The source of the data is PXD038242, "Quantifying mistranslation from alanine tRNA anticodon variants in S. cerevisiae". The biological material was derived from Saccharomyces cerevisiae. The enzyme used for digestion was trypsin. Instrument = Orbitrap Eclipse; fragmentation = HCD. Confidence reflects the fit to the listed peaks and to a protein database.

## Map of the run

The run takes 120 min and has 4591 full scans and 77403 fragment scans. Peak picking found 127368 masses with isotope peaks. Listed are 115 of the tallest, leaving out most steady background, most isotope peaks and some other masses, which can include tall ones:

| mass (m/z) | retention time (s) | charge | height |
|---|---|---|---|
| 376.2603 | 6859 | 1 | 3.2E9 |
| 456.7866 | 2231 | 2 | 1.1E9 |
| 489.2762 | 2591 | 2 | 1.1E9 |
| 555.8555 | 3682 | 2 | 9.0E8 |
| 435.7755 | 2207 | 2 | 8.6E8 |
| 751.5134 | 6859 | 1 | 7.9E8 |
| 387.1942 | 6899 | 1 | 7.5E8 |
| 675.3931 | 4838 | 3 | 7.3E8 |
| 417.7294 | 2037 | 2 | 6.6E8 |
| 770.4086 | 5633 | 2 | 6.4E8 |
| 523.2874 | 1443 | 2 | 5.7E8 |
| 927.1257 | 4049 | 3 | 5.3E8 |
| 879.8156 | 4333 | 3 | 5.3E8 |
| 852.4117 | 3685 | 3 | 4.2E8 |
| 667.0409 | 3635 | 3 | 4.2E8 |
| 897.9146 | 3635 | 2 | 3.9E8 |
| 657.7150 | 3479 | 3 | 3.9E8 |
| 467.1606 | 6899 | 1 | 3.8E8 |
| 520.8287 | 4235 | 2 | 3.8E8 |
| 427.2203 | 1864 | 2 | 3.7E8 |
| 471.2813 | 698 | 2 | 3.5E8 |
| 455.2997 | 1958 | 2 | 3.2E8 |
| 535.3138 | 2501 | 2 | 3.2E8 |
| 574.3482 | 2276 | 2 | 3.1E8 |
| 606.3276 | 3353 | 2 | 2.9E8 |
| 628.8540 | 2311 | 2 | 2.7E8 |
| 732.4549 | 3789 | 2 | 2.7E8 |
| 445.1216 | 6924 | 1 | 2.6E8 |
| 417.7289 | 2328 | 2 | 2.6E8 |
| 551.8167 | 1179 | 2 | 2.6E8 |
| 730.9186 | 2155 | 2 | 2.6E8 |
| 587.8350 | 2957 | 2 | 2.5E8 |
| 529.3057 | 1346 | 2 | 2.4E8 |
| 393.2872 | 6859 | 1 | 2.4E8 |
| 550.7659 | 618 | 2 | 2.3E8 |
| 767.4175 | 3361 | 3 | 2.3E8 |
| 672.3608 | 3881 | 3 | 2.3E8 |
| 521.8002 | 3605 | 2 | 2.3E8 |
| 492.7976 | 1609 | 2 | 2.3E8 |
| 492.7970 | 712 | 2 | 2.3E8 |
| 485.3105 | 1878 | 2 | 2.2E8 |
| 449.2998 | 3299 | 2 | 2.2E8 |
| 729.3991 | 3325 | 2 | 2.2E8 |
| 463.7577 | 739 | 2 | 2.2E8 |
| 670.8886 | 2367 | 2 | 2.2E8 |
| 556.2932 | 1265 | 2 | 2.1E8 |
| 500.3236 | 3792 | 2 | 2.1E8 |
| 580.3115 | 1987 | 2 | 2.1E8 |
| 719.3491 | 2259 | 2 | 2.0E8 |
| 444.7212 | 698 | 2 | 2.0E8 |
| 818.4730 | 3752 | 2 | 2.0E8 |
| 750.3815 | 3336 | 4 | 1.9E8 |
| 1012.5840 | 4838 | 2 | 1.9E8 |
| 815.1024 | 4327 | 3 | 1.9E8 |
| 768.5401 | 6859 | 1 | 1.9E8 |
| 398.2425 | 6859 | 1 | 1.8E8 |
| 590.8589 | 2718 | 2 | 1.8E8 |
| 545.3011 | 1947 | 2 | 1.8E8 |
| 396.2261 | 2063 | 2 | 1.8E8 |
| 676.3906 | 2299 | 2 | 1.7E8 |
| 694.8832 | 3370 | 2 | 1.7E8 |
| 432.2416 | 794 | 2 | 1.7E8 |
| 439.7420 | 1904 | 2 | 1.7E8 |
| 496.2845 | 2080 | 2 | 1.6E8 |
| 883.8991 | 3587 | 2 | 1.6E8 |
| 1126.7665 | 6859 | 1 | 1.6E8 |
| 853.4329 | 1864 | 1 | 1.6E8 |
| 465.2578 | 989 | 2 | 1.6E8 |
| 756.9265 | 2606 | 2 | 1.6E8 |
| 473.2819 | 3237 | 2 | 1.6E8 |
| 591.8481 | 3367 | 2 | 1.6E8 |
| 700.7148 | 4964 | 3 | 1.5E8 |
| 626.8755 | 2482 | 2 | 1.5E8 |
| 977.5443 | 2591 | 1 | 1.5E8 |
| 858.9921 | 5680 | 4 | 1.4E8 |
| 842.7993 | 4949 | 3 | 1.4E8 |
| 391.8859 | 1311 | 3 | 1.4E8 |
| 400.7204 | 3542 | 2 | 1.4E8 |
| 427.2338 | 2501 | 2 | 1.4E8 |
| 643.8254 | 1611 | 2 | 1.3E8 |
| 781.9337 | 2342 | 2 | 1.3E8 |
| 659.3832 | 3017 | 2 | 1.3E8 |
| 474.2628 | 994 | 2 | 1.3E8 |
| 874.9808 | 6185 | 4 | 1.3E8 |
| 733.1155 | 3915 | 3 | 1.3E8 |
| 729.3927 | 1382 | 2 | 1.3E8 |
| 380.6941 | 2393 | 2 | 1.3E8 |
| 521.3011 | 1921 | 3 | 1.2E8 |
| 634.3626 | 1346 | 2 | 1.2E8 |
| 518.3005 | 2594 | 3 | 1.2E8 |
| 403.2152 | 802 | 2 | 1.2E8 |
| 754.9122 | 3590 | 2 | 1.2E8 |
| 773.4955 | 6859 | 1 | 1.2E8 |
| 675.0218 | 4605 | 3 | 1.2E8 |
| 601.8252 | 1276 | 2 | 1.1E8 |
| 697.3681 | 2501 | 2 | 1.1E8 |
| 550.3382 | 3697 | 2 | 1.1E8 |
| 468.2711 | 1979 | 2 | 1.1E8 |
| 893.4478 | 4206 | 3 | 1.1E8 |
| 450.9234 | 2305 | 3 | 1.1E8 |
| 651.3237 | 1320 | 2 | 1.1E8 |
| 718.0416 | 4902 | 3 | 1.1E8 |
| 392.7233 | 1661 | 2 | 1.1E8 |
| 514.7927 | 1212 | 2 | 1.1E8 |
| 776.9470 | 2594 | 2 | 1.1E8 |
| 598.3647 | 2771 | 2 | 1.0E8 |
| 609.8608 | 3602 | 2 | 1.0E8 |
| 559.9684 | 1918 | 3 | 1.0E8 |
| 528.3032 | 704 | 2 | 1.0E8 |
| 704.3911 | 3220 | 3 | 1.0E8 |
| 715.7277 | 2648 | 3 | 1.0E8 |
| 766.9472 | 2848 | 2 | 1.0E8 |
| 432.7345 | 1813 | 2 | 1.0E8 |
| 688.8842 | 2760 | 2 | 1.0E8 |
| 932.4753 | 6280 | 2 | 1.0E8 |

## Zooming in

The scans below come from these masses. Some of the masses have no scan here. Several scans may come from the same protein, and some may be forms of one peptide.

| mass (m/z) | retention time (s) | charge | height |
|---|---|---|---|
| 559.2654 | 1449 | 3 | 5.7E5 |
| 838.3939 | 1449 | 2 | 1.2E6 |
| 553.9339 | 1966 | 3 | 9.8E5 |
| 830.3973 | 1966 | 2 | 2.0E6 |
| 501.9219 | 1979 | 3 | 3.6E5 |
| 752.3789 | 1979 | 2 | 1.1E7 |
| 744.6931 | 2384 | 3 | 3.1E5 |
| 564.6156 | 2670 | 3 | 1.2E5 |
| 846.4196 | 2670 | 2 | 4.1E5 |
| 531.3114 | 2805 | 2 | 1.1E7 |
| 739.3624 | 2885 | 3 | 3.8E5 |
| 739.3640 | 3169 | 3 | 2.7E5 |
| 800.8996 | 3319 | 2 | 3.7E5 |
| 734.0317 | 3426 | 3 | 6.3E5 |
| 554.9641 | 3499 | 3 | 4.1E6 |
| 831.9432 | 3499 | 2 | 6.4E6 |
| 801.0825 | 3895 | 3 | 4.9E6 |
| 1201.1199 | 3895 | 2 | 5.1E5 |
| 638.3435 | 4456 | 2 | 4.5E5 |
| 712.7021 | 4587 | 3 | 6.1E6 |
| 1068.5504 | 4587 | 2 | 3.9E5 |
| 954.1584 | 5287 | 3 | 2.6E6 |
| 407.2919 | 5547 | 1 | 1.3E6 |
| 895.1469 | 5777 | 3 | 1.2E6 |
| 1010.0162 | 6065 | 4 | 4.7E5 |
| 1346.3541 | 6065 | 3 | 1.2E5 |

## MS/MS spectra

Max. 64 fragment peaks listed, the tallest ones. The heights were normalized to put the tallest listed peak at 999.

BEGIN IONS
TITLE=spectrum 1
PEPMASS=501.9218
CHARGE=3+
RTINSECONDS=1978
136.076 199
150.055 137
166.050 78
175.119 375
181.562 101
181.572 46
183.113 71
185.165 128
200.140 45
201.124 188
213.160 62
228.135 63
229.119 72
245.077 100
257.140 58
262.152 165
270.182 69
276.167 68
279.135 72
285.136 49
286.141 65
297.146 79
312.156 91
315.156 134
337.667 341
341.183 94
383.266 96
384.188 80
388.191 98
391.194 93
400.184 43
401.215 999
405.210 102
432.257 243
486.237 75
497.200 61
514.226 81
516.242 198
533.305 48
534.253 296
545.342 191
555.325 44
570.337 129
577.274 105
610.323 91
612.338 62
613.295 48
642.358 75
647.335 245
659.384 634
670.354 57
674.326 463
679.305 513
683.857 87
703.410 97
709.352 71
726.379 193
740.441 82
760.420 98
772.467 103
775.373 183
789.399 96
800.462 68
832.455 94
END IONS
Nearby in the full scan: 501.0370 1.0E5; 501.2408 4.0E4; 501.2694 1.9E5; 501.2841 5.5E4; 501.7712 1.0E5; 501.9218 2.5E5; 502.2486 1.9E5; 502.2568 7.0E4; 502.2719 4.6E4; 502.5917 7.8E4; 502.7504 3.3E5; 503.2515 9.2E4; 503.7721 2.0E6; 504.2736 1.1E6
Leading candidate: IVK[+42.0106]DNNVYDPER, 0.98
Fragment matches:
ion	m/z
y3	401.22
y5	679.31
y1	175.12
immonium Y	136.08
y4	516.24
b6	726.38
a2	185.17
b3	383.27
K[+42.0106]DNN internal	514.23
y3-NH3	384.19
b6-NH3	709.35
b2	213.16
b5	612.34
K[+42.0106]DN internal	400.18
Further peaks fit a co-eluting peptide: EVTPWSER (2+, m/z 502.25): b2 229.12, y3 391.19, y4 577.27, b5 613.30, y5 674.33, y6 775.37

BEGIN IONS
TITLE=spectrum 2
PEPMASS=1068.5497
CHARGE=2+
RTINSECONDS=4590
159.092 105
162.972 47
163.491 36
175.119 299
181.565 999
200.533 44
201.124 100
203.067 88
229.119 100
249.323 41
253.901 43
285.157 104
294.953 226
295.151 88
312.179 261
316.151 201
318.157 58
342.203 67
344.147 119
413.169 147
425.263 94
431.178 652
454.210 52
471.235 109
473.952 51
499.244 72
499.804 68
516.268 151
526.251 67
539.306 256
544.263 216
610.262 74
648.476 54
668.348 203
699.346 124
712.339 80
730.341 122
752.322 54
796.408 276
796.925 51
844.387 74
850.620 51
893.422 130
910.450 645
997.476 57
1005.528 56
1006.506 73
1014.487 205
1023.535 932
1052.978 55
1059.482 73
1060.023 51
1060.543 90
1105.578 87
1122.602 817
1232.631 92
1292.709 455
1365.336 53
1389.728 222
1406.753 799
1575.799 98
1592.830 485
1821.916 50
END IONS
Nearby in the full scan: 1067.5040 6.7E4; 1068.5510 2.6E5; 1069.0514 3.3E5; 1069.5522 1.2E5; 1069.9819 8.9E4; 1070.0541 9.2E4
Leading candidate: SDLDLWNK[+42.0106]VLNQENIHR, 0.99
Fragment matches:
ion	m/z
y8	1023.54
y9	1122.60
y11	1406.75
b4	431.18
y7	910.45
y12	1592.83
y10	1292.71
y1	175.12
y6	796.41
y2	312.18
y4	539.31
y11-NH3	1389.73
b5	544.26
b8	1014.49
y5	668.35
b3	316.15
a5	516.27
b4-H2O	413.17
y7-NH3	893.42
b6	730.34
DLD internal	344.15
WNK[+42.0106] internal	471.24
immonium W	159.09
NK[+42.0106] internal	285.16
DL-CO internal	201.12
DL internal	229.12
y12-NH3	1575.80
y3	425.26
b2	203.07
y2-NH3	295.15
y9-NH3	1105.58
b7	844.39
y8-NH3	1006.51
LDL internal	342.20
b5-H2O	526.25
y8-H2O	1005.53
y12++	796.93

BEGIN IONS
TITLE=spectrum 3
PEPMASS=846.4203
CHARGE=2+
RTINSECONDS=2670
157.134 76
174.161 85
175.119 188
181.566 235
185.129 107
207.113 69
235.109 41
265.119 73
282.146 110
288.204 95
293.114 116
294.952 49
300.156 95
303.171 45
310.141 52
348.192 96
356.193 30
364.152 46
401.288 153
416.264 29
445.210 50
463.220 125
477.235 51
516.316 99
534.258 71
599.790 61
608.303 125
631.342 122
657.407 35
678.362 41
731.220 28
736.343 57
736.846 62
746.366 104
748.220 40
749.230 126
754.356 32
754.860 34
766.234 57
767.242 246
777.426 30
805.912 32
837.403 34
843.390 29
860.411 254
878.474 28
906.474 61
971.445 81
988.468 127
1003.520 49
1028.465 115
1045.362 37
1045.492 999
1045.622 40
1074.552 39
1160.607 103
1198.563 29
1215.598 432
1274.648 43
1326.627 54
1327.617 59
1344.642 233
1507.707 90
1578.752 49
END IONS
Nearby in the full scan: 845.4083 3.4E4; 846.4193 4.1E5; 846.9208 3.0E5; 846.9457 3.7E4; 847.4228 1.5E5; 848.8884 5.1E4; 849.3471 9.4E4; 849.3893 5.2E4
Leading candidate: IAYEK[+42.0106]GQNDDDLIR, 0.99
Fragment matches:
ion	m/z
y9	1045.49
y10	1215.60
y7	860.41
y11	1344.64
y1	175.12
y3	401.29
y8	988.47
y10++	608.30
YEK[+42.0106] internal	463.22
y5	631.34
YE internal	293.11
y9-NH3	1028.47
EK[+42.0106]-H2O internal	282.15
b2	185.13
y6	746.37
y4	516.32
b3	348.19
y2	288.20
EK[+42.0106] internal	300.16
y12	1507.71
y8-NH3	971.45
a2	157.13
YE-CO internal	265.12
AYEK[+42.0106] internal	534.26
AY-CO internal	207.11
y10-NH3++	599.79
y11-NH3	1327.62
y11-H2O	1326.63
b4	477.24
YEK[+42.0106]-H2O internal	445.21
y13	1578.75
AYE internal	364.15
AY internal	235.11
y12++ isotope	754.86
y12++	754.36
K[+42.0106]GQ internal	356.19
y7-NH3	843.39
y10-NH3	1198.56

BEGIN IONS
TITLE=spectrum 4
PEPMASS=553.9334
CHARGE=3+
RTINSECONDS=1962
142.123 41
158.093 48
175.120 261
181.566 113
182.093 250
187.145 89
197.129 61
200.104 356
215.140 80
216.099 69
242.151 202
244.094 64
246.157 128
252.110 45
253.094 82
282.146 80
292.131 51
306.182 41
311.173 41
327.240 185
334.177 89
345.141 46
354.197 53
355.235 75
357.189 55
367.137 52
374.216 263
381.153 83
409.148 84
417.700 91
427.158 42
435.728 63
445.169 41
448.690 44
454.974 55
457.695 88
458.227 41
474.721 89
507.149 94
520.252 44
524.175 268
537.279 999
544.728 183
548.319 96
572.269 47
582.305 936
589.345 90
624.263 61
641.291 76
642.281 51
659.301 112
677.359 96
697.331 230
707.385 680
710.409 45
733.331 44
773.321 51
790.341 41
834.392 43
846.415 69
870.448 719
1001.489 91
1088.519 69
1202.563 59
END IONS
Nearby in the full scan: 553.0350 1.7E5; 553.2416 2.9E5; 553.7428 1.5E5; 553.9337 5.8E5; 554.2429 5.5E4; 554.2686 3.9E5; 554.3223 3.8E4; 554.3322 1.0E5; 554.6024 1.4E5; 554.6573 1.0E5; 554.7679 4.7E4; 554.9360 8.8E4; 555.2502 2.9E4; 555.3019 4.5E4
Leading candidate: ITNENSMYK[+42.0106]YQAR, 0.99
Fragment matches:
ion	m/z
y4	537.28
y6	870.45
y5	707.39
QA internal	200.10
y3	374.22
y1	175.12
y2	246.16
b6	659.30
y7	1001.49
YK[+42.0106] internal	334.18
a2	187.15
b2	215.14
b6-H2O	641.29
y8	1088.52
TN internal	216.10
NE internal	244.09
y6++	435.73
b2-H2O	197.13
y9	1202.56
y3-NH3	357.19
y5++	354.20
YQ internal	292.13
b6-NH3	642.28
b7-NH3	773.32
y1-NH3	158.09
b5	572.27
TNE internal	345.14
y4-NH3	520.25
b3-H2O	311.17
b7	790.34
YK[+42.0106]-CO internal	306.18
b4	458.23
NENS internal	445.17

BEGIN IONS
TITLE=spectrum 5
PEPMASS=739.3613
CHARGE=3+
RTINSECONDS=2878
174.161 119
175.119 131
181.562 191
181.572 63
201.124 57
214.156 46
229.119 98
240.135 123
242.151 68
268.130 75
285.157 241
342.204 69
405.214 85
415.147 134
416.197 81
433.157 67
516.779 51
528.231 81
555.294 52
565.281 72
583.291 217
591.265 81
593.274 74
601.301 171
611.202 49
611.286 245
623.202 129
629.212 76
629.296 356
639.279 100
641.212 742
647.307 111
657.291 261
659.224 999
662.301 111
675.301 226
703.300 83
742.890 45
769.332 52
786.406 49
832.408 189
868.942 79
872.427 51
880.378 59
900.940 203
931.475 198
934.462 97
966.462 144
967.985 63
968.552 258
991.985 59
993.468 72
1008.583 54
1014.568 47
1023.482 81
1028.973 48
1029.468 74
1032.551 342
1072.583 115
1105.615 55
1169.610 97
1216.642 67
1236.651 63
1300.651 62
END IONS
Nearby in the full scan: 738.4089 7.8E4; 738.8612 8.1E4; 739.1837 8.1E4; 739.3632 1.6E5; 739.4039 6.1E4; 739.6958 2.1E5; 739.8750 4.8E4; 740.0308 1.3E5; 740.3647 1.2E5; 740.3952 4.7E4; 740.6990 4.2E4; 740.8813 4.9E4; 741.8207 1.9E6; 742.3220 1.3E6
Leading candidate: K[+42.0106]NMGGDSAIMHPSQM[+15.9949]VISVR, 0.99
Fragment matches:
ion	m/z
y9	1032.55
y9-CH4SO	968.55
b2	285.16
y17++	900.94
y18++	966.46
y1	175.12
y10	1169.61
y18-CH4SO++	934.46
b3	416.20
y19++	1023.48
y17-CH4SO++	868.94
b2-NH3	268.13
y11-CH4SO	1236.65
y11	1300.65
y10-CH4SO	1105.62
y9++	516.78
y16++	872.43
y14++	786.41
y13++	742.89

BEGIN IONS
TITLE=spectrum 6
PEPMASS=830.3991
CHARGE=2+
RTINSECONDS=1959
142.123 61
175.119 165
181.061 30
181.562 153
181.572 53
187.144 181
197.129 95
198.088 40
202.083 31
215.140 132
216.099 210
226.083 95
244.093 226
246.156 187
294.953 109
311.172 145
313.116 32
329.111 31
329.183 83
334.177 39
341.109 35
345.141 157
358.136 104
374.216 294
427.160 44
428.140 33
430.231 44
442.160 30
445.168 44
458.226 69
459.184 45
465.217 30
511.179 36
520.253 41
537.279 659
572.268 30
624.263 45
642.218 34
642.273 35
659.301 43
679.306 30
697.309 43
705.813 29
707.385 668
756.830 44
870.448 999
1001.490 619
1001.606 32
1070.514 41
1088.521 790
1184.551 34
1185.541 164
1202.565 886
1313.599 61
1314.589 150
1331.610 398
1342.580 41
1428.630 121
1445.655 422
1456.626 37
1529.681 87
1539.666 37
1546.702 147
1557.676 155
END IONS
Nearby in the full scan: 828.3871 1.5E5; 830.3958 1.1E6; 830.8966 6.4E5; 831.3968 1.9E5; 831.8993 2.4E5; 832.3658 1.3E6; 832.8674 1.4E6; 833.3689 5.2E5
Same neutral mass as scan 4, at another charge and at about the same time. Shared peaks include scan 4's y2, y3, y4, y5, y6, y7, y8 and y9.
Leading candidate: ITNENSMYK[+42.0106]YQAR, 0.99
Fragment matches:
ion	m/z
y6	870.45
y9	1202.57
y8	1088.52
y5	707.39
y4	537.28
y7	1001.49
y11	1445.66
y10	1331.61
y3	374.22
NE internal	244.09
TN internal	216.10
y2	246.16
a2	187.14
y1	175.12
y9-NH3	1185.54
TNE internal	345.14
y10-NH3	1314.59
y12	1546.70
b3-H2O	311.17
b2	215.14
y11-NH3	1428.63
NEN internal	358.14
b2-H2O	197.13
NE-H2O internal	226.08
y12-NH3	1529.68
b3	329.18
b4	458.23
y10-H2O	1313.60
TNEN internal	459.18
a4	430.23
NENS internal	445.17
b6	659.30
y4-NH3	520.25
y8-H2O	1070.51
TN-H2O internal	198.09
YK[+42.0106] internal	334.18
b6-NH3	642.27
y9-H2O	1184.55
NS internal	202.08
MYK[+42.0106] internal	465.22
b5	572.27

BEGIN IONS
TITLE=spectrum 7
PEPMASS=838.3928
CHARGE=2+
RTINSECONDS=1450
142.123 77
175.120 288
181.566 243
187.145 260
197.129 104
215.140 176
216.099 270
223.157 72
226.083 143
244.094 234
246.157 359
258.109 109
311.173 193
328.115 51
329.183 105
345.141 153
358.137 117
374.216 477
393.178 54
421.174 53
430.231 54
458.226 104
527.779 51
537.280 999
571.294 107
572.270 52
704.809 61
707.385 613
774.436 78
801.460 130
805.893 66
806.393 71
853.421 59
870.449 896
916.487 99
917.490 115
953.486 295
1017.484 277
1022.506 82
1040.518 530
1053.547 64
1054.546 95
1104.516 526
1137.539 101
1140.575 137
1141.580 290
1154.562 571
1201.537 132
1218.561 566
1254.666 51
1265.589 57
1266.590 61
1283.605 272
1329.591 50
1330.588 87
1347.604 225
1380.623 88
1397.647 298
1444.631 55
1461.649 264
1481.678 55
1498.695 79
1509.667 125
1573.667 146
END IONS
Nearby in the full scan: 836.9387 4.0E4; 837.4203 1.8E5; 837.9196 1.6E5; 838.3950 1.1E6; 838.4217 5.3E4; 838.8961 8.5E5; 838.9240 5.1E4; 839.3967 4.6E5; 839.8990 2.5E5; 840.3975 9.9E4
Against scan 6, the neutral mass is about 15.99 Da heavier. The peaks in common include scan 6's b4, b5, y1, y2, y3, y4, y5 and y6. Moved by the same mass: that scan's y7 to 1017.48, y8 to 1104.52, y9 to 1218.56, y10 to 1347.60, y11 to 1461.65.
Leading candidate: ITNENSM[+15.9949]YK[+42.0106]YQAR, 0.99
Fragment matches:
ion	m/z
y4	537.28
y6	870.45
y5	707.39
y9-CH4SO	1154.56
y9	1218.56
y8-CH4SO	1040.52
y8	1104.52
y3	374.22
y2	246.16
y11-CH4SO	1397.65
y7-CH4SO	953.49
y1	175.12
y7	1017.48
y10-CH4SO	1283.61
TN internal	216.10
y11	1461.65
a2	187.15
NE internal	244.09
y10	1347.60
b3-H2O	311.17
b2	215.14
TNE internal	345.14
NE-H2O internal	226.08
y9-NH3	1201.54
NEN internal	358.14
b3	329.18
b2-H2O	197.13
b4	458.23
y10-NH3	1330.59
y12-CH4SO	1498.70
parent-CH4SO++	806.39
y6-NH3	853.42
y11-NH3	1444.63
a4	430.23
b5	572.27
y10-H2O	1329.59

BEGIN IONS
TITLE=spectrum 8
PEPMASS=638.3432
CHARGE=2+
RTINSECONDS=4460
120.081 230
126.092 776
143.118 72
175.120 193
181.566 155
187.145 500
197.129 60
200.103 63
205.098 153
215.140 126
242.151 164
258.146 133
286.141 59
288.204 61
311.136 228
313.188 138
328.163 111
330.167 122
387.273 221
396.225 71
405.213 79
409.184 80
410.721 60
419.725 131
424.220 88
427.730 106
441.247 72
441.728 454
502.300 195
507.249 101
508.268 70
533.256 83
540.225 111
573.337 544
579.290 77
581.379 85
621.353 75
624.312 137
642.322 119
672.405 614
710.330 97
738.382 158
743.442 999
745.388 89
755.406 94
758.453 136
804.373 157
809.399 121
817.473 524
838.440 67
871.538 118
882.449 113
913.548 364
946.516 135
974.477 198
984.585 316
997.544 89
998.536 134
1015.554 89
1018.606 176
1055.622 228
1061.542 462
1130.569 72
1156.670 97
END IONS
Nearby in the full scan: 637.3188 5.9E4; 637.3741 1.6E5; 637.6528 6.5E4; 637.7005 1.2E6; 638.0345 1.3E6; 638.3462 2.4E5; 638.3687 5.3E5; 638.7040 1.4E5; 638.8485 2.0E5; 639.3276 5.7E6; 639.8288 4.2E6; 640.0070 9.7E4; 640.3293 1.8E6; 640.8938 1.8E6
Leading candidate: TLDEPVIFWR, 0.99
Fragment matches:
ion	m/z
y6	817.47
a2	187.15
y8	1061.54
immonium F	120.08
y1	175.12
y7	946.52
b2	215.14
b3	330.17
y4	621.35
y3	508.27
b2-H2O	197.13

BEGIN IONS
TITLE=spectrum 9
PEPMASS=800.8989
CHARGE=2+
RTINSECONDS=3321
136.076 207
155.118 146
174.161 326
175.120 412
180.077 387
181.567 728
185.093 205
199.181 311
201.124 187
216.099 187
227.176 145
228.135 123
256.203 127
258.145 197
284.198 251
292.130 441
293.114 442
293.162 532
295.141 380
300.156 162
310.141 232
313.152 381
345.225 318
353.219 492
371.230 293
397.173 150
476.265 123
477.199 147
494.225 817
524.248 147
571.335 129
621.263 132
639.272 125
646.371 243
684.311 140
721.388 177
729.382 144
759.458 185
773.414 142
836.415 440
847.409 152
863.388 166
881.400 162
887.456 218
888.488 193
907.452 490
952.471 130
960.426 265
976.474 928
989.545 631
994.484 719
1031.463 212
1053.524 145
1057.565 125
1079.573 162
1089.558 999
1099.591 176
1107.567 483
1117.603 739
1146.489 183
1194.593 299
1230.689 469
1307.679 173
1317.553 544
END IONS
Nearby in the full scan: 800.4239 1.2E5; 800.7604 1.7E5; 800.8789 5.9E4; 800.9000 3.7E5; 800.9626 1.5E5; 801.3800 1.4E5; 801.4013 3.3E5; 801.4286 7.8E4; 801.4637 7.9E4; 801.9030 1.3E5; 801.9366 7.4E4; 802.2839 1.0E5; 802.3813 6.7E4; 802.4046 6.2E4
Leading candidate: IIEIDHDASLPSQY, 0.99
Fragment matches:
ion	m/z
b10-H2O	1089.56
b9-H2O	976.47
y4	494.23
b9	994.48
b8	907.45
b10	1107.57
y2-NH3	293.11
y2-H2O	292.13
b7	836.42
PSQ internal	313.15
PSQ-H2O internal	295.14
a2	199.18
y2	310.14
immonium Y	136.08
b6	721.39
a10	1079.57
y3	397.17
y4-NH3	477.20
b2	227.18

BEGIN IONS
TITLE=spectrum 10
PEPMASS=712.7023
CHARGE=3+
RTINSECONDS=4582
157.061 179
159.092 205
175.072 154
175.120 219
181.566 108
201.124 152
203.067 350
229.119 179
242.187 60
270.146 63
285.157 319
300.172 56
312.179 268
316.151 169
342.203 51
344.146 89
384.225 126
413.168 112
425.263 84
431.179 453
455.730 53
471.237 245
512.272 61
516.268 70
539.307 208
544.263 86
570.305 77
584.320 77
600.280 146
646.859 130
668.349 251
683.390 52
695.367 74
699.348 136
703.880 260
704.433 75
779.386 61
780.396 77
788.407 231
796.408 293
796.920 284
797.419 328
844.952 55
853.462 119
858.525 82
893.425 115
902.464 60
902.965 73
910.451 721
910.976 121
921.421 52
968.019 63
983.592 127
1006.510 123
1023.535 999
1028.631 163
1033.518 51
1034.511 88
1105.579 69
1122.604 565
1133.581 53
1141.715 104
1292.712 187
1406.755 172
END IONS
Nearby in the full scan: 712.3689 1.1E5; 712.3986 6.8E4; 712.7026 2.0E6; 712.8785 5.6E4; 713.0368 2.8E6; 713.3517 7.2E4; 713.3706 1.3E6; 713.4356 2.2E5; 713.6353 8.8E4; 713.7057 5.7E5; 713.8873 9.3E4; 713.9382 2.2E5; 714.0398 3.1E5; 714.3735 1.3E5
The same neutral mass as scan 2, in a different charge state and at about the same time. The peaks in common include that scan's y5, y6, y7, y8, y9, y10, y11 and y12++.
Leading candidate: SDLDLWNK[+42.0106]VLNQENIHR, 0.99
Fragment matches:
ion	m/z
y8	1023.54
y7	910.45
y9	1122.60
b4	431.18
b2	203.07
y12++ isotope	797.42
NK[+42.0106] internal	285.16
y6	796.41
y12++	796.92
y2	312.18
y11++	703.88
y5	668.35
WNK[+42.0106] internal	471.24
y12-NH3++	788.41
y1	175.12
y4	539.31
immonium W	159.09
y10	1292.71
DL internal	229.12
y11	1406.76
b3	316.15
a2	175.07
DL-CO internal	201.12
y10++	646.86
NK[+42.0106]V internal	384.23
y8-NH3	1006.51
y14++	910.98
y13++	853.46
y7-NH3	893.43
b4-H2O	413.17
DLD internal	344.15
b5	544.26
y3	425.26
LWNK[+42.0106] internal	584.32
WNK[+42.0106]V internal	570.31
y11-NH3++	695.37
y14-NH3++ isotope	902.97
a5	516.27
y9-NH3	1105.58
y6-NH3	779.39
y8++	512.27
y14-NH3++	902.46
LW internal	300.17
y13-NH3++	844.95
y7++	455.73
LDL internal	342.20

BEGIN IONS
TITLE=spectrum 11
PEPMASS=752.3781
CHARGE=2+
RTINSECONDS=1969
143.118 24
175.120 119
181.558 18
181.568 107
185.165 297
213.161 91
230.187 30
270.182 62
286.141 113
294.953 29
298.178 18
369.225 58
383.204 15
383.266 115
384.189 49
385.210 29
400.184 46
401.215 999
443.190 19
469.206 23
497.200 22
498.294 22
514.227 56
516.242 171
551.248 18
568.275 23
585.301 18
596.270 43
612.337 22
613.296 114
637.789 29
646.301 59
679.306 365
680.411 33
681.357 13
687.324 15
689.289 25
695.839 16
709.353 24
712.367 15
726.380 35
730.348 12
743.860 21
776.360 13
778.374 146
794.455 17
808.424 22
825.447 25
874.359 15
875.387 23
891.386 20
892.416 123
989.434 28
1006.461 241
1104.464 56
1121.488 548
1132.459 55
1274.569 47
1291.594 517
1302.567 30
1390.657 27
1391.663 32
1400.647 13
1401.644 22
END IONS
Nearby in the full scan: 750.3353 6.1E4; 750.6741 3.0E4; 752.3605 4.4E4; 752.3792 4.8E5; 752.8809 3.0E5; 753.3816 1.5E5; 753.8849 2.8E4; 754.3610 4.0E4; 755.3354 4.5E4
Same neutral mass as scan 1, at another charge and at about the same time. Shared peaks include scan 1's b2, b3, b5, b6, y1, y3, y4 and y5.
Leading candidate: IVK[+42.0106]DNNVYDPER, 0.99
Fragment matches:
ion	m/z
y3	401.22
y9	1121.49
y10	1291.59
y5	679.31
a2	185.17
y8	1006.46
y4	516.24
y6	778.37
y7	892.42
y1	175.12
b3	383.27
K[+42.0106]D internal	286.14
b2	213.16
VK[+42.0106] internal	270.18
y10++	646.30
K[+42.0106]DNN internal	514.23
y9-NH3	1104.46
y3-NH3	384.19
y10-NH3	1274.57
K[+42.0106]DN internal	400.18
b6	726.38
y11 isotope	1391.66
y10-NH3++	637.79
VK[+42.0106]D internal	385.21
y8-NH3	989.43
y11	1390.66
b7	825.45
b6-NH3	709.35
immonium K(ac)	143.12
y7-NH3	875.39
b7-NH3	808.42
b5	612.34
b4	498.29
parent-NH3++	743.86
DNNV internal	443.19
y11++	695.84
y3-H2O	383.20
y11-NH3++	687.32

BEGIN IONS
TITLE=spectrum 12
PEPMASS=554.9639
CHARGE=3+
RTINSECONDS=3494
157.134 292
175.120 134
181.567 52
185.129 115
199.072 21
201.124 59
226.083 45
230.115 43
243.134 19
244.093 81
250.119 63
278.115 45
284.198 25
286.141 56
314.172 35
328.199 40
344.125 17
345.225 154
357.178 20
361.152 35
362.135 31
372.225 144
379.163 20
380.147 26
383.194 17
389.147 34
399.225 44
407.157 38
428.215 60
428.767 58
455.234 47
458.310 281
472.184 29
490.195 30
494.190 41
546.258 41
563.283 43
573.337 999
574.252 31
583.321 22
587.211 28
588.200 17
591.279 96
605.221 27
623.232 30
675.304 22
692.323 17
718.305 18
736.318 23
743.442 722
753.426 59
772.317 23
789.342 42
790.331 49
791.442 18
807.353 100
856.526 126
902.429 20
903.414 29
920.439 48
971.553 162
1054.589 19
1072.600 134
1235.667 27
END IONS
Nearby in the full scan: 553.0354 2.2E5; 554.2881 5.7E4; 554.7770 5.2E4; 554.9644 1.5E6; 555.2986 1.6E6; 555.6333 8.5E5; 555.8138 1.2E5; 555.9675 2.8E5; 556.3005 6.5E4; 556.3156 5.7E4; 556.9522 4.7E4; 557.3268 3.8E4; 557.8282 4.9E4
Leading candidate: ALENYTDIK[+42.0106]DIK[+42.0106]R, 0.90
Fragment matches:
ion	m/z
y4	573.34
y5	743.44
a2	157.13
y3	458.31
y7	971.55
y2	345.23
y5++	372.23
y1	175.12
y8	1072.60
y6	856.53
b2	185.13
b7	807.35
b5	591.28
EN internal	244.09
NY-CO internal	250.12
b4	428.22
y6++	428.77
K[+42.0106]D internal	286.14
b7-NH3	790.33
b8	920.44
NY internal	278.12
EN-H2O internal	226.08
DIK[+42.0106] internal	399.23
a5	563.28
b7-H2O	789.34
NYTD internal	494.19
y2-NH3	328.20
ENY internal	407.16
NYT-H2O internal	361.15
b3	314.17
ENY-H2O internal	389.15
b5-NH3	574.25
YTD-H2O internal	362.14
b8-NH3	903.41
y9	1235.67
YTD internal	380.15
IK[+42.0106] internal	284.20
b6-NH3	675.30
b8-H2O	902.43
LEN internal	357.18
NYT internal	379.16
LE internal	243.13
y8-H2O	1054.59
b6	692.32

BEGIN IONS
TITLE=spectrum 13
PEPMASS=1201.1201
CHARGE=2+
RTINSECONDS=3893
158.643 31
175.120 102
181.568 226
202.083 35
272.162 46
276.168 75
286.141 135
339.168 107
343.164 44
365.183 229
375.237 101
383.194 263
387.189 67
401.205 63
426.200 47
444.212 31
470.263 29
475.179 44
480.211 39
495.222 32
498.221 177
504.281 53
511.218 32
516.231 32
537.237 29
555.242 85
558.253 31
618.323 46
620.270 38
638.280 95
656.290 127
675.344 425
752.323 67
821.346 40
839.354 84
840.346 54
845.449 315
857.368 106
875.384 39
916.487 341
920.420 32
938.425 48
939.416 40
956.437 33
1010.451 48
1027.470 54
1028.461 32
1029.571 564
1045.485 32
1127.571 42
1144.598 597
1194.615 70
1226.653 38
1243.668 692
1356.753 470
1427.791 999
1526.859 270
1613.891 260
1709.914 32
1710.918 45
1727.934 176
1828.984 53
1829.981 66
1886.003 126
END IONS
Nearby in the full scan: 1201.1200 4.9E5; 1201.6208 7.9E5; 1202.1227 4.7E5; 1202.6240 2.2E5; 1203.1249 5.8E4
Leading candidate: ETK[+42.0106]DGTNSVAIVDLAK[+42.0106]GNEVTR, 0.90
Fragment matches:
ion	m/z
y13	1427.79
y11	1243.67
y10	1144.60
y9	1029.57
y12	1356.75
y6	675.34
y8	916.49
y7	845.45
y14	1526.86
b3-H2O	383.19
y15	1613.89
b4-H2O	498.22
y16	1727.93
K[+42.0106]D internal	286.14
b6-H2O	656.29
y18	1886.00
b8-H2O	857.37
y1	175.12
y3	375.24
b5-H2O	555.24
y2	276.17
TK[+42.0106]D internal	387.19
y17 isotope	1829.98
b3	401.21
b10-H2O	1027.47
y17	1828.98
y4	504.28
y5	618.32
TK[+42.0106] internal	272.16
y16-NH3	1710.92
K[+42.0106]DG internal	343.16
y10-NH3	1127.57
b8	875.38
y11-NH3	1226.65
NS internal	202.08
b9-H2O	956.44
b10-NH3	1028.46
y16-H2O	1709.91
b4	516.23
b10	1045.49
TK[+42.0106]DG internal	444.21
DLAK[+42.0106] internal	470.26

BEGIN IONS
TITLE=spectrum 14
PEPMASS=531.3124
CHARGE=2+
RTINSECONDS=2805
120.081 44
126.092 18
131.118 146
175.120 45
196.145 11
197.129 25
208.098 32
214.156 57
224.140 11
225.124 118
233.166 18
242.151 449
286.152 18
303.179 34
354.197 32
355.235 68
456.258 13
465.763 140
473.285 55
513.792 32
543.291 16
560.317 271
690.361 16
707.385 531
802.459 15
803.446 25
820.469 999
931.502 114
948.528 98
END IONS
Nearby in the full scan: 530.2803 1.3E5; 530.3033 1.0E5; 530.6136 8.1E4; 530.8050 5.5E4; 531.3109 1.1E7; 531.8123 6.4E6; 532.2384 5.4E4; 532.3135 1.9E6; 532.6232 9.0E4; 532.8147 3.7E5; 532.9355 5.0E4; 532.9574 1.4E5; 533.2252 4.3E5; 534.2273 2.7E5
Leading candidate: IQLFSK[+42.0106]QR, 0.99
Fragment matches:
ion	m/z
y6	820.47
y5	707.39
b2	242.15
y4	560.32
y7-H2O++	465.76
b2-NH3	225.12
y7-NH3	931.50
y7	948.53
b3	355.24
a2	214.16
y3	473.29
y1	175.12
immonium F	120.08
y2	303.18
y5++	354.20
y6-NH3	803.45
immonium K(ac)-NH3	126.09
y2-NH3	286.15
y5-NH3	690.36
y4-NH3	543.29
y6-H2O	802.46
y3-NH3	456.26
b2-H2O	224.14

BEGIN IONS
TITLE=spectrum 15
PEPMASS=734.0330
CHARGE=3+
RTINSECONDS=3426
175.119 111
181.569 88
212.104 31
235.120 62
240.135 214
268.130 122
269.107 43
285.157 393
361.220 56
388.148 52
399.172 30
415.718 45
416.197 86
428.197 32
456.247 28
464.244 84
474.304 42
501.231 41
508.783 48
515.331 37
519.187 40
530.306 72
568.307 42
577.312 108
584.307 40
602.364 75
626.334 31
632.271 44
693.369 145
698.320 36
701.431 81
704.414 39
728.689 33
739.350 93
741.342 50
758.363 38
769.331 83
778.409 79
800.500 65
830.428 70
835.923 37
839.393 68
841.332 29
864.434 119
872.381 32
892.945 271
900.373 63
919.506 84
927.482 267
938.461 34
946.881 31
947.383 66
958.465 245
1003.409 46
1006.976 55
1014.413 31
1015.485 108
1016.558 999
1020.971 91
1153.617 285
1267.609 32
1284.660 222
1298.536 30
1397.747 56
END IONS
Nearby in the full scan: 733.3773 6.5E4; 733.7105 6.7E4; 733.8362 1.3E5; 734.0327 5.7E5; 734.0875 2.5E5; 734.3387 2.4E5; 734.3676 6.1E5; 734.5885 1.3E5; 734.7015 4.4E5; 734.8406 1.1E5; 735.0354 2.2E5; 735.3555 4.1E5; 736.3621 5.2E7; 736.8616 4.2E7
Compared with scan 5, this peptide measures about 15.98 Da lighter. Recurring here: scan 5's b2, b3 and y1. Shifted by that mass, divided by the ion's charge: scan 5's y9 to 1016.56, y9++ to 508.78, y10 to 1153.62, y11 to 1284.66, y14++ to 778.41.
Leading candidate: K[+42.0106]NMGGDSAIMHPSQMVISVR, 0.99
Fragment matches:
ion	m/z
y9	1016.56
b2	285.16
y10	1153.62
y17++	892.95
y18++	958.47
y11	1284.66
b2-NH3	268.13
y16++	864.43
y1	175.12
y10++	577.31
y19++	1015.49
b3	416.20
y8	919.51
y14++	778.41
HP internal	235.12
y3	361.22
y12	1397.75
y19-NH3++	1006.98
y9++	508.78
MH internal	269.11
y4	474.30
y10-H2O++	568.31
y6	704.41
y15++	835.92
b3-NH3	399.17

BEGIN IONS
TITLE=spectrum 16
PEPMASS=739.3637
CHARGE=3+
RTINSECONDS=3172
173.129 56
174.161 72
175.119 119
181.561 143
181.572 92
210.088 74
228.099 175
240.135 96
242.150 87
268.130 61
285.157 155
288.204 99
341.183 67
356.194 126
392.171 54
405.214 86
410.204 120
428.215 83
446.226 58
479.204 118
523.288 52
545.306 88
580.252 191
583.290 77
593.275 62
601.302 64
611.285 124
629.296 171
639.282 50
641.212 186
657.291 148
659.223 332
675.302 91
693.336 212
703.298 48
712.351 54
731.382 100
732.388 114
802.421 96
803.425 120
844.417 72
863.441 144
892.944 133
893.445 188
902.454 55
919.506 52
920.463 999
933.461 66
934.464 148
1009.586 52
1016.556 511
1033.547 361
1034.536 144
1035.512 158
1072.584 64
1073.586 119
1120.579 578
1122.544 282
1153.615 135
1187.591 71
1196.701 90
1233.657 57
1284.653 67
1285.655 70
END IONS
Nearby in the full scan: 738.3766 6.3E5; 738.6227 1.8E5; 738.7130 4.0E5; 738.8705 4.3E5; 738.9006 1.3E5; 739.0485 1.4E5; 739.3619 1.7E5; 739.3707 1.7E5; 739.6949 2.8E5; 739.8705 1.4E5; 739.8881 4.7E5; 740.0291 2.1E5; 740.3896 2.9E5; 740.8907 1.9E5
Compared with scan 15, this peptide measures about 15.99 Da heavier. The peaks in common include scan 15's b2, y1, y8, y9, y10, y11 and y17++.
Leading candidate: K[+42.0106]NM[+15.9949]GGDSAIMHPSQMVISVR, 0.90
Fragment matches:
ion	m/z
y9	1016.56
y17++ isotope	893.45
b2	285.16
y10	1153.62
y17++	892.94
y1	175.12
y11 isotope	1285.66
y11	1284.65
b2-NH3	268.13
y8	919.51

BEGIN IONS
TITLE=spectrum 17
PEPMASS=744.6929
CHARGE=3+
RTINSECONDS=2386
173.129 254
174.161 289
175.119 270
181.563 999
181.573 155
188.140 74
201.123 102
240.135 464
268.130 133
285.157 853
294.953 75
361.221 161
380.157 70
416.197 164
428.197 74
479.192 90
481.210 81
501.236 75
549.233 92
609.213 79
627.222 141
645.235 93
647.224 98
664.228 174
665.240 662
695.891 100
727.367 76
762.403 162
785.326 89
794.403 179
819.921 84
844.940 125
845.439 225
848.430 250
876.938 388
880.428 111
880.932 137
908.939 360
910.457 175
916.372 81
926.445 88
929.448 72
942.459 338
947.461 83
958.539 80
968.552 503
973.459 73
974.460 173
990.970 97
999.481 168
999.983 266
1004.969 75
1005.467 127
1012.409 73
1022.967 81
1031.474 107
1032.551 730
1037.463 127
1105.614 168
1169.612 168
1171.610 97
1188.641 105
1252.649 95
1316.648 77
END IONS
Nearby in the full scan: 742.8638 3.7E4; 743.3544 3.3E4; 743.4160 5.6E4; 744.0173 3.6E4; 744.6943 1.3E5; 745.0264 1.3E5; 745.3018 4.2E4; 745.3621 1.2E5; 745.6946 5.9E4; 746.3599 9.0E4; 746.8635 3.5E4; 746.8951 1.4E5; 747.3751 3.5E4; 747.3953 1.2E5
Compared with scan 16, this peptide measures about 15.99 Da heavier. Recurring here: scan 16's b2 and y1. Moved by the same mass: that scan's y9 to 1032.55, y10 to 1169.61.
Leading candidate: K[+42.0106]NMGGDSAIM[+15.9949]HPSQM[+15.9949]VISVR, 0.99
Fragment matches:
ion	m/z
b2	285.16
y9	1032.55
y9-CH4SO	968.55
y17-CH4SO++	876.94
y17++	908.94
y18-CH4SO++	942.46
y1	175.12
y19-CH4SO++ isotope	999.98
y16-CH4SO++	848.43
y14++	794.40
y18++	974.46
y19-CH4SO++	999.48
y10	1169.61
y10-CH4SO	1105.61
b3	416.20
y14-CH4SO++	762.40
y3	361.22
y16++ isotope	880.93
b2-NH3	268.13
y16++	880.43
y19++	1031.47
y11-CH4SO	1252.65
b8-H2O	785.33
y19-NH3++	1022.97
y11	1316.65

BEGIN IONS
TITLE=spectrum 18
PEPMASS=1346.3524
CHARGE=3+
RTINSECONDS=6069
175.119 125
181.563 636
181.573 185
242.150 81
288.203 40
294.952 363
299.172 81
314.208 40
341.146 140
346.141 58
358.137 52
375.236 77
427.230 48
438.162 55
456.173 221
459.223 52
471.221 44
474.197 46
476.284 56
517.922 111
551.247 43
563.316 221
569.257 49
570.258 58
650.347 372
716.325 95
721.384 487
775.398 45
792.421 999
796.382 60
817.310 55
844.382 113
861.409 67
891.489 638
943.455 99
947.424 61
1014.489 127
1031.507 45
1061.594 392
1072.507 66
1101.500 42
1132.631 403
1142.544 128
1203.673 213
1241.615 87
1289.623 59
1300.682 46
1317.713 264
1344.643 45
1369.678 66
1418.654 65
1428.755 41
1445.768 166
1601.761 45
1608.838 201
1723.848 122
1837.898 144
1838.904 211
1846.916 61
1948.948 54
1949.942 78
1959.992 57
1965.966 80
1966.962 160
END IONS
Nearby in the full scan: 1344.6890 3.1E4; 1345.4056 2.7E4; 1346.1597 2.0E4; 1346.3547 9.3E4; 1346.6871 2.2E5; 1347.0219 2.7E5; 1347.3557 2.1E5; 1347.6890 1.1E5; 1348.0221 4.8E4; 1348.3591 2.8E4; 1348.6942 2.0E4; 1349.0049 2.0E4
Leading candidate: GGLPGADDLFQK[+42.0106]QFESLLLQNDYQNAAK[+42.0106]VAASSTSLR, 0.90
Fragment matches:
ion	m/z
y8	792.42
y9	891.49
y7	721.38
y11	1132.63
y10	1061.59
y6	650.35
y13	1317.71
y5	563.32
PGADD internal	456.17
y12	1203.67
y17 isotope	1838.90
y15	1608.84
y14	1445.77
y18 isotope	1966.96
y17	1837.90
PGAD internal	341.15
y1	175.12
y16	1723.85
b10	943.46
b12	1241.62
LQ internal	242.15
QK[+42.0106] internal	299.17
y18	1965.97
y18-NH3 isotope	1949.94
y3	375.24
b13	1369.68
b9	796.38
y4	476.28
y18-NH3	1948.95
QND internal	358.14
PGADDL internal	569.26
QK[+42.0106]Q internal	427.23
y13-NH3	1300.68
y8-NH3	775.40
y19-NH3++	1031.51
LQND internal	471.22
y14-NH3	1428.76
y2	288.20
SLL internal	314.21

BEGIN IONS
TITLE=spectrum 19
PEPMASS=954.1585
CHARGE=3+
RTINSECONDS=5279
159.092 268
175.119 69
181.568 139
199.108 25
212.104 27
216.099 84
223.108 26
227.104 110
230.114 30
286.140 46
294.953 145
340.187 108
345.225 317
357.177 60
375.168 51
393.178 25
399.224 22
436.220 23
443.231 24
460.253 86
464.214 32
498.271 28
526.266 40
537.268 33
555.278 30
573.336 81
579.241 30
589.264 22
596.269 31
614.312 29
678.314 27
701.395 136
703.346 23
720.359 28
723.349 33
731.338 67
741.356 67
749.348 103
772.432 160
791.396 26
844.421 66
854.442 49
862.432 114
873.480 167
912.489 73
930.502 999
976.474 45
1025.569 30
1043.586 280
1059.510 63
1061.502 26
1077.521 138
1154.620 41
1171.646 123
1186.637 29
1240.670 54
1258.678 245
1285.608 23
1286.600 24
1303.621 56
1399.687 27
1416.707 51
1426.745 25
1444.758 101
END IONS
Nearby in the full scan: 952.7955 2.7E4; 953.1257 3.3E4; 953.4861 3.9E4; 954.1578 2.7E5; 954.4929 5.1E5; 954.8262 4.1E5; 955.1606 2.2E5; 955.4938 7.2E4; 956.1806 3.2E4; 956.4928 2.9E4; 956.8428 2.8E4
Leading candidate: AASYADK[+42.0106]INTPELWSQIGTAQLDGLR, 0.99
Fragment matches:
ion	m/z
y9	930.50
y3	345.23
y10	1043.59
immonium W	159.09
y12	1258.68
y8	873.48
y7	772.43
b10	1077.52
y6	701.40
y11	1171.65
b8	862.43
PE internal	227.10
PEL internal	340.19
b7	749.35
y13	1444.76
y4	460.25
NT internal	216.10
y5	573.34
y9-H2O	912.49
y1	175.12
b7-H2O	731.34
PELWSQ internal	741.36
b8-H2O	844.42
b10-H2O	1059.51
ADK[+42.0106] internal	357.18
b12	1303.62
y12-H2O	1240.67
b13	1416.71
b4-H2O	375.17
DK[+42.0106] internal	286.14
b9	976.47
y11-NH3	1154.62
PELW internal	526.27
b5	464.21
b6	579.24
b3	230.11
y10-H2O	1025.57
b13-NH3	1399.69
b3-H2O	212.10
y13-H2O	1426.75
TP internal	199.11
b4	393.18
y4-NH3	443.23
b12-NH3	1286.60
a5	436.22
b12-H2O	1285.61
DK[+42.0106]I internal	399.22

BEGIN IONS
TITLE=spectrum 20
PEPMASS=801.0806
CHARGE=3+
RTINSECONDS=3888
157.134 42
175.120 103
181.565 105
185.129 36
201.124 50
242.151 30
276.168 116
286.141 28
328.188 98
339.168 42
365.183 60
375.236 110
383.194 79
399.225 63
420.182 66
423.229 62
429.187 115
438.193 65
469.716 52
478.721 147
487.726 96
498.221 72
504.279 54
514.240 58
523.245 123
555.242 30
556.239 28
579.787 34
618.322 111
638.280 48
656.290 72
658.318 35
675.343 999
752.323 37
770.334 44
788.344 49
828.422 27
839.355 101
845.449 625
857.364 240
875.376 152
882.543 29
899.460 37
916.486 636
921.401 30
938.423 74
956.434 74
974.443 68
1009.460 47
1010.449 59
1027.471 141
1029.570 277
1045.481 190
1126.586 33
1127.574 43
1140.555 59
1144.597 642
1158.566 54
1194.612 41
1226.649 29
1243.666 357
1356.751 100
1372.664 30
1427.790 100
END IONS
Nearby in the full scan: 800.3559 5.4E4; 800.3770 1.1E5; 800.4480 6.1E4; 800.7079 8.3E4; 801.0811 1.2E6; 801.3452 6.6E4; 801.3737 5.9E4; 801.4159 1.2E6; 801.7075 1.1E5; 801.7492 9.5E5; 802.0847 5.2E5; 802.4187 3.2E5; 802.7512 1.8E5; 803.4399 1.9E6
The same neutral mass as scan 13, at another charge and at about the same time. Shared peaks include scan 13's y6, y7, y8, y9, y10, y11, y12 and y13.
Leading candidate: ETK[+42.0106]DGTNSVAIVDLAK[+42.0106]GNEVTR, 0.60
Fragment matches:
ion	m/z
y6	675.34
y10	1144.60
y8	916.49
y7	845.45
y11	1243.67
y9	1029.57
b8-H2O	857.36
b10	1045.48
b8	875.38
b9-H2O++	478.72
b10-H2O	1027.47
b10++	523.25
y2	276.17
b8-H2O++	429.19
y5	618.32
y3	375.24
y1	175.12
y12	1356.75
y13	1427.79
IVD internal	328.19
b9++	487.73
b3-H2O	383.19
b9-H2O	956.43
b6-H2O	656.29
b4-H2O	498.22
b9	974.44
b8++	438.19
AIVD internal	399.23
y7++	423.23
b11-H2O	1140.56
b10-H2O++	514.24
y4	504.28
b11	1158.57
VT internal	201.12
b7	788.34
b7-H2O	770.33
y10-NH3	1127.57
AI-CO internal	157.13
y8-NH3	899.46
AI internal	185.13
y6-NH3	658.32
b11++	579.79
y10-H2O	1126.59
b5-H2O	555.24
AK[+42.0106] internal	242.15
b13	1372.66
y11-NH3	1226.65
K[+42.0106]D internal	286.14
y7-NH3	828.42

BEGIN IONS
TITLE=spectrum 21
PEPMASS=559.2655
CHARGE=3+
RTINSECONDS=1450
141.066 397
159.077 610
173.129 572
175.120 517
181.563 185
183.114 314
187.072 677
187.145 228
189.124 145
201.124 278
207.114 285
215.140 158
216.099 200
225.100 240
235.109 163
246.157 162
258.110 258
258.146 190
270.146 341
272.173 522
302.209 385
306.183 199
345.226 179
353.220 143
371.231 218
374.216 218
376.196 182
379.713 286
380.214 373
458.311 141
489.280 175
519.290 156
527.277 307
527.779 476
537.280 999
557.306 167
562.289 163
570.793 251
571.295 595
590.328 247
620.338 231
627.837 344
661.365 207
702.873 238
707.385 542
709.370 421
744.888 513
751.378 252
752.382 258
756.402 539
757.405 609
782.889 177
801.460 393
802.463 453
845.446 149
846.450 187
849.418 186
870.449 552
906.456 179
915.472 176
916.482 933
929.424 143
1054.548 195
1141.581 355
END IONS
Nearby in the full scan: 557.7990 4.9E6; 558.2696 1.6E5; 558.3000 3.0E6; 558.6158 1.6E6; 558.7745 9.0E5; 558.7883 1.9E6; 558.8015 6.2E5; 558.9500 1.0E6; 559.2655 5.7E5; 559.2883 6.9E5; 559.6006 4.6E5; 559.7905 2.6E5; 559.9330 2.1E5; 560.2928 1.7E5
Same neutral mass as scan 7, at another charge and at about the same time. Shared peaks include that scan's b2, y1, y2, y3, y4, y5 and y6.
Leading candidate: ITNENSM[+15.9949]YK[+42.0106]YQAR, 0.99
Fragment matches:
ion	m/z
y4	537.28
y6	870.45
y5	707.39
y1	175.12
a2	187.15
y3	374.22
y2	246.16
b2	215.14

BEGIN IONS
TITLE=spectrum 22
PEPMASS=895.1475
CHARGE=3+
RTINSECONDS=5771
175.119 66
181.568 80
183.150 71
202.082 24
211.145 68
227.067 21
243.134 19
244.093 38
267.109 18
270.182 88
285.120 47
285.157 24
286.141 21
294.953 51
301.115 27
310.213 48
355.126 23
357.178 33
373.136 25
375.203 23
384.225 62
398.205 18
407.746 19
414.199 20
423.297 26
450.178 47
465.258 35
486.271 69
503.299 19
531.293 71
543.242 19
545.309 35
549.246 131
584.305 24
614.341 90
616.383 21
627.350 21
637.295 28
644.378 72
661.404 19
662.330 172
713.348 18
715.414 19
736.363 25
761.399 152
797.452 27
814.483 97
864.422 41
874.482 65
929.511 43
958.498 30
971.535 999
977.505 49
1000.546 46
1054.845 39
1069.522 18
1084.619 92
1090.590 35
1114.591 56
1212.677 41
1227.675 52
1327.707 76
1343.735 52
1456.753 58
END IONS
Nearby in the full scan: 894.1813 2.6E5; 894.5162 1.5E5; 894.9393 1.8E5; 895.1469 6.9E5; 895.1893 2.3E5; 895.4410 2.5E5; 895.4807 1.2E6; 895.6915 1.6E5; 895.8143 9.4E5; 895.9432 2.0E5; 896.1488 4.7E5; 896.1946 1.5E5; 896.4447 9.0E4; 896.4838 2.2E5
Leading candidate: VK[+42.0106]NFLK[+42.0106]DANLEDQLPLVIVC[+57.0215]DR, 0.80
Fragment matches:
ion	m/z
y8	971.54
y5	662.33
y6	761.40
y4	549.25
b6	814.48
y9	1084.62
b10++	614.34
b2	270.18
y11	1327.71
b5	644.38
LP-CO internal	183.15
b4	531.29
y8++	486.27
LP internal	211.15
y1	175.12
y7	874.48
b3	384.23
y12	1456.75
b9	1114.59
b10	1227.68
PLV internal	310.21
y3	450.18
b8	1000.55
b7	929.51
y10	1212.68
DQ internal	244.09
b7++	465.26
K[+42.0106]NFL internal	545.31
K[+42.0106]DA internal	357.18
DAN internal	301.12
b6-NH3	797.45
LPLV internal	423.30
EDQ internal	373.14
K[+42.0106]N internal	285.16
EDQ-H2O internal	355.13
NFL internal	375.20
a5	616.38
K[+42.0106]D internal	286.14
b5-NH3	627.35
DANL internal	414.20
LE internal	243.13
b6++	407.75
a4	503.30

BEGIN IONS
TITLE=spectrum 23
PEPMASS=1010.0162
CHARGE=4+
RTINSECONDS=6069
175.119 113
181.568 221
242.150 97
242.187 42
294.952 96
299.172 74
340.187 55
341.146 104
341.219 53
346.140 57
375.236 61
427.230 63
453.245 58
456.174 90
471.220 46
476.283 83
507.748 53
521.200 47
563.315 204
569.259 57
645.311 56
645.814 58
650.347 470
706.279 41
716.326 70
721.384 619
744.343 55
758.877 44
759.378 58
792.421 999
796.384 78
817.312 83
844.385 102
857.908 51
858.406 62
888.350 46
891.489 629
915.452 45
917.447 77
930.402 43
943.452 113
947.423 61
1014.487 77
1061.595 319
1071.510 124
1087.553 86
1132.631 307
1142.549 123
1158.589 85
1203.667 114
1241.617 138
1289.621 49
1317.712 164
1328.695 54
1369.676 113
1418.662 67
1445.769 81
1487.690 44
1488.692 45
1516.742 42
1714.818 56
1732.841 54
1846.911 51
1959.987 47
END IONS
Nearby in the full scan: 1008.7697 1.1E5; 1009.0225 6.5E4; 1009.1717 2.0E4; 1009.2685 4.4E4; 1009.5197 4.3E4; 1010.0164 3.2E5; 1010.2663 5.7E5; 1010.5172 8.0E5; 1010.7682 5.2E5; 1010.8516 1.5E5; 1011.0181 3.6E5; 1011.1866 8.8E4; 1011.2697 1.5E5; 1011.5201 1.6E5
Same neutral mass as scan 18, at another charge and at about the same time. Shared peaks include that scan's y7, y8, y9, y10, y11, y12, y13 and y14.
Leading candidate: GGLPGADDLFQK[+42.0106]QFESLLLQNDYQNAAK[+42.0106]VAASSTSLR, 0.90
Fragment matches:
ion	m/z
y8	792.42
y9	891.49
y7	721.38
y6	650.35
y10	1061.60
y11	1132.63
y5	563.32
y13	1317.71
b12	1241.62
b11	1071.51
y12	1203.67
y1	175.12
b10	943.45
b13	1369.68
PGAD internal	341.15
LQ internal	242.15
PGADD internal	456.17
y4	476.28
y14	1445.77
b9	796.38
QK[+42.0106] internal	299.17
QK[+42.0106]Q internal	427.23
b16-NH3++	858.41
y3	375.24
b14++ isotope	759.38
b6	453.25
PGADDL internal	569.26
b16-H2O	1714.82
AK[+42.0106]V internal	341.22
b16-H2O++	857.91
QNDY internal	521.20
LQND internal	471.22
a10	915.45
b14++	758.88
b14	1516.74

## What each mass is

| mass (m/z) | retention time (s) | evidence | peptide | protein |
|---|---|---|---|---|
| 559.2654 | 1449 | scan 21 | ITNENSM[+15.9949]YK[+42.0106]YQAR | CHC1 |
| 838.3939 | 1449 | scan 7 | ITNENSM[+15.9949]YK[+42.0106]YQAR | CHC1 |
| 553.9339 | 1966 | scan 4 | ITNENSMYK[+42.0106]YQAR | CHC1 |
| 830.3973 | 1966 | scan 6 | ITNENSMYK[+42.0106]YQAR | CHC1 |
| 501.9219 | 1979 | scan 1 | IVK[+42.0106]DNNVYDPER | CHC1 |
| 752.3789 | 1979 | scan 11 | IVK[+42.0106]DNNVYDPER | CHC1 |
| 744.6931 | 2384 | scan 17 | K[+42.0106]NMGGDSAIM[+15.9949]HPSQM[+15.9949]VISVR | CHC1 |
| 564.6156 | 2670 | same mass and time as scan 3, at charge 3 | IAYEK[+42.0106]GQNDDDLIR | CHC1 |
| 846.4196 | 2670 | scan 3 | IAYEK[+42.0106]GQNDDDLIR | CHC1 |
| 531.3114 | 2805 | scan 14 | IQLFSK[+42.0106]QR | CHC1 |
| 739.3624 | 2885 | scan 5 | K[+42.0106]NMGGDSAIMHPSQM[+15.9949]VISVR | CHC1 |
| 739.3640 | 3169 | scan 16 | K[+42.0106]NM[+15.9949]GGDSAIMHPSQMVISVR | CHC1 |
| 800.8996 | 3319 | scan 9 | IIEIDHDASLPSQY | CHC1 |
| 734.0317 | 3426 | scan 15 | K[+42.0106]NMGGDSAIMHPSQMVISVR | CHC1 |
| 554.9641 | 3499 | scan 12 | ALENYTDIK[+42.0106]DIK[+42.0106]R | CHC1 |
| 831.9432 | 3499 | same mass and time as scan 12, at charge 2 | ALENYTDIK[+42.0106]DIK[+42.0106]R | CHC1 |
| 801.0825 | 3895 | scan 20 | ETK[+42.0106]DGTNSVAIVDLAK[+42.0106]GNEVTR (uncertain) | CHC1, if the peptide is right |
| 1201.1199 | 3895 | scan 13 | ETK[+42.0106]DGTNSVAIVDLAK[+42.0106]GNEVTR | CHC1 |
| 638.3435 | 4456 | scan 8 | TLDEPVIFWR | CHC1 |
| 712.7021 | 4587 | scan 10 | SDLDLWNK[+42.0106]VLNQENIHR | CHC1 |
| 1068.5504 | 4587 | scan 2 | SDLDLWNK[+42.0106]VLNQENIHR | CHC1 |
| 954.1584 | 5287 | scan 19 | AASYADK[+42.0106]INTPELWSQIGTAQLDGLR | CHC1 |
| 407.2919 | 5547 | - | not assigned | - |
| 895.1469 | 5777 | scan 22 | VK[+42.0106]NFLK[+42.0106]DANLEDQLPLVIVC[+57.0215]DR (uncertain) | CHC1, if the peptide is right |
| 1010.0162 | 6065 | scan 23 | GGLPGADDLFQK[+42.0106]QFESLLLQNDYQNAAK[+42.0106]VAASSTSLR | CHC1 |
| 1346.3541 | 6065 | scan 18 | GGLPGADDLFQK[+42.0106]QFESLLLQNDYQNAAK[+42.0106]VAASSTSLR | CHC1 |

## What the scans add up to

- Scans 1, 2, 3, 4, 5, 6, 7, 8, 9, 10, 11, 12, 13, 14, 15, 16, 17, 18, 19, 21 and 23: 12 peptides of Clathrin heavy chain (CHC1, P22137). These scans cover residues 41-82, 103-112, 184-191, 236-249, 361-397, 632-644, 753-764, 925-951, 957-973 and 1101-1126 of its 1653 residues. Scans 20 and 22 may belong here too.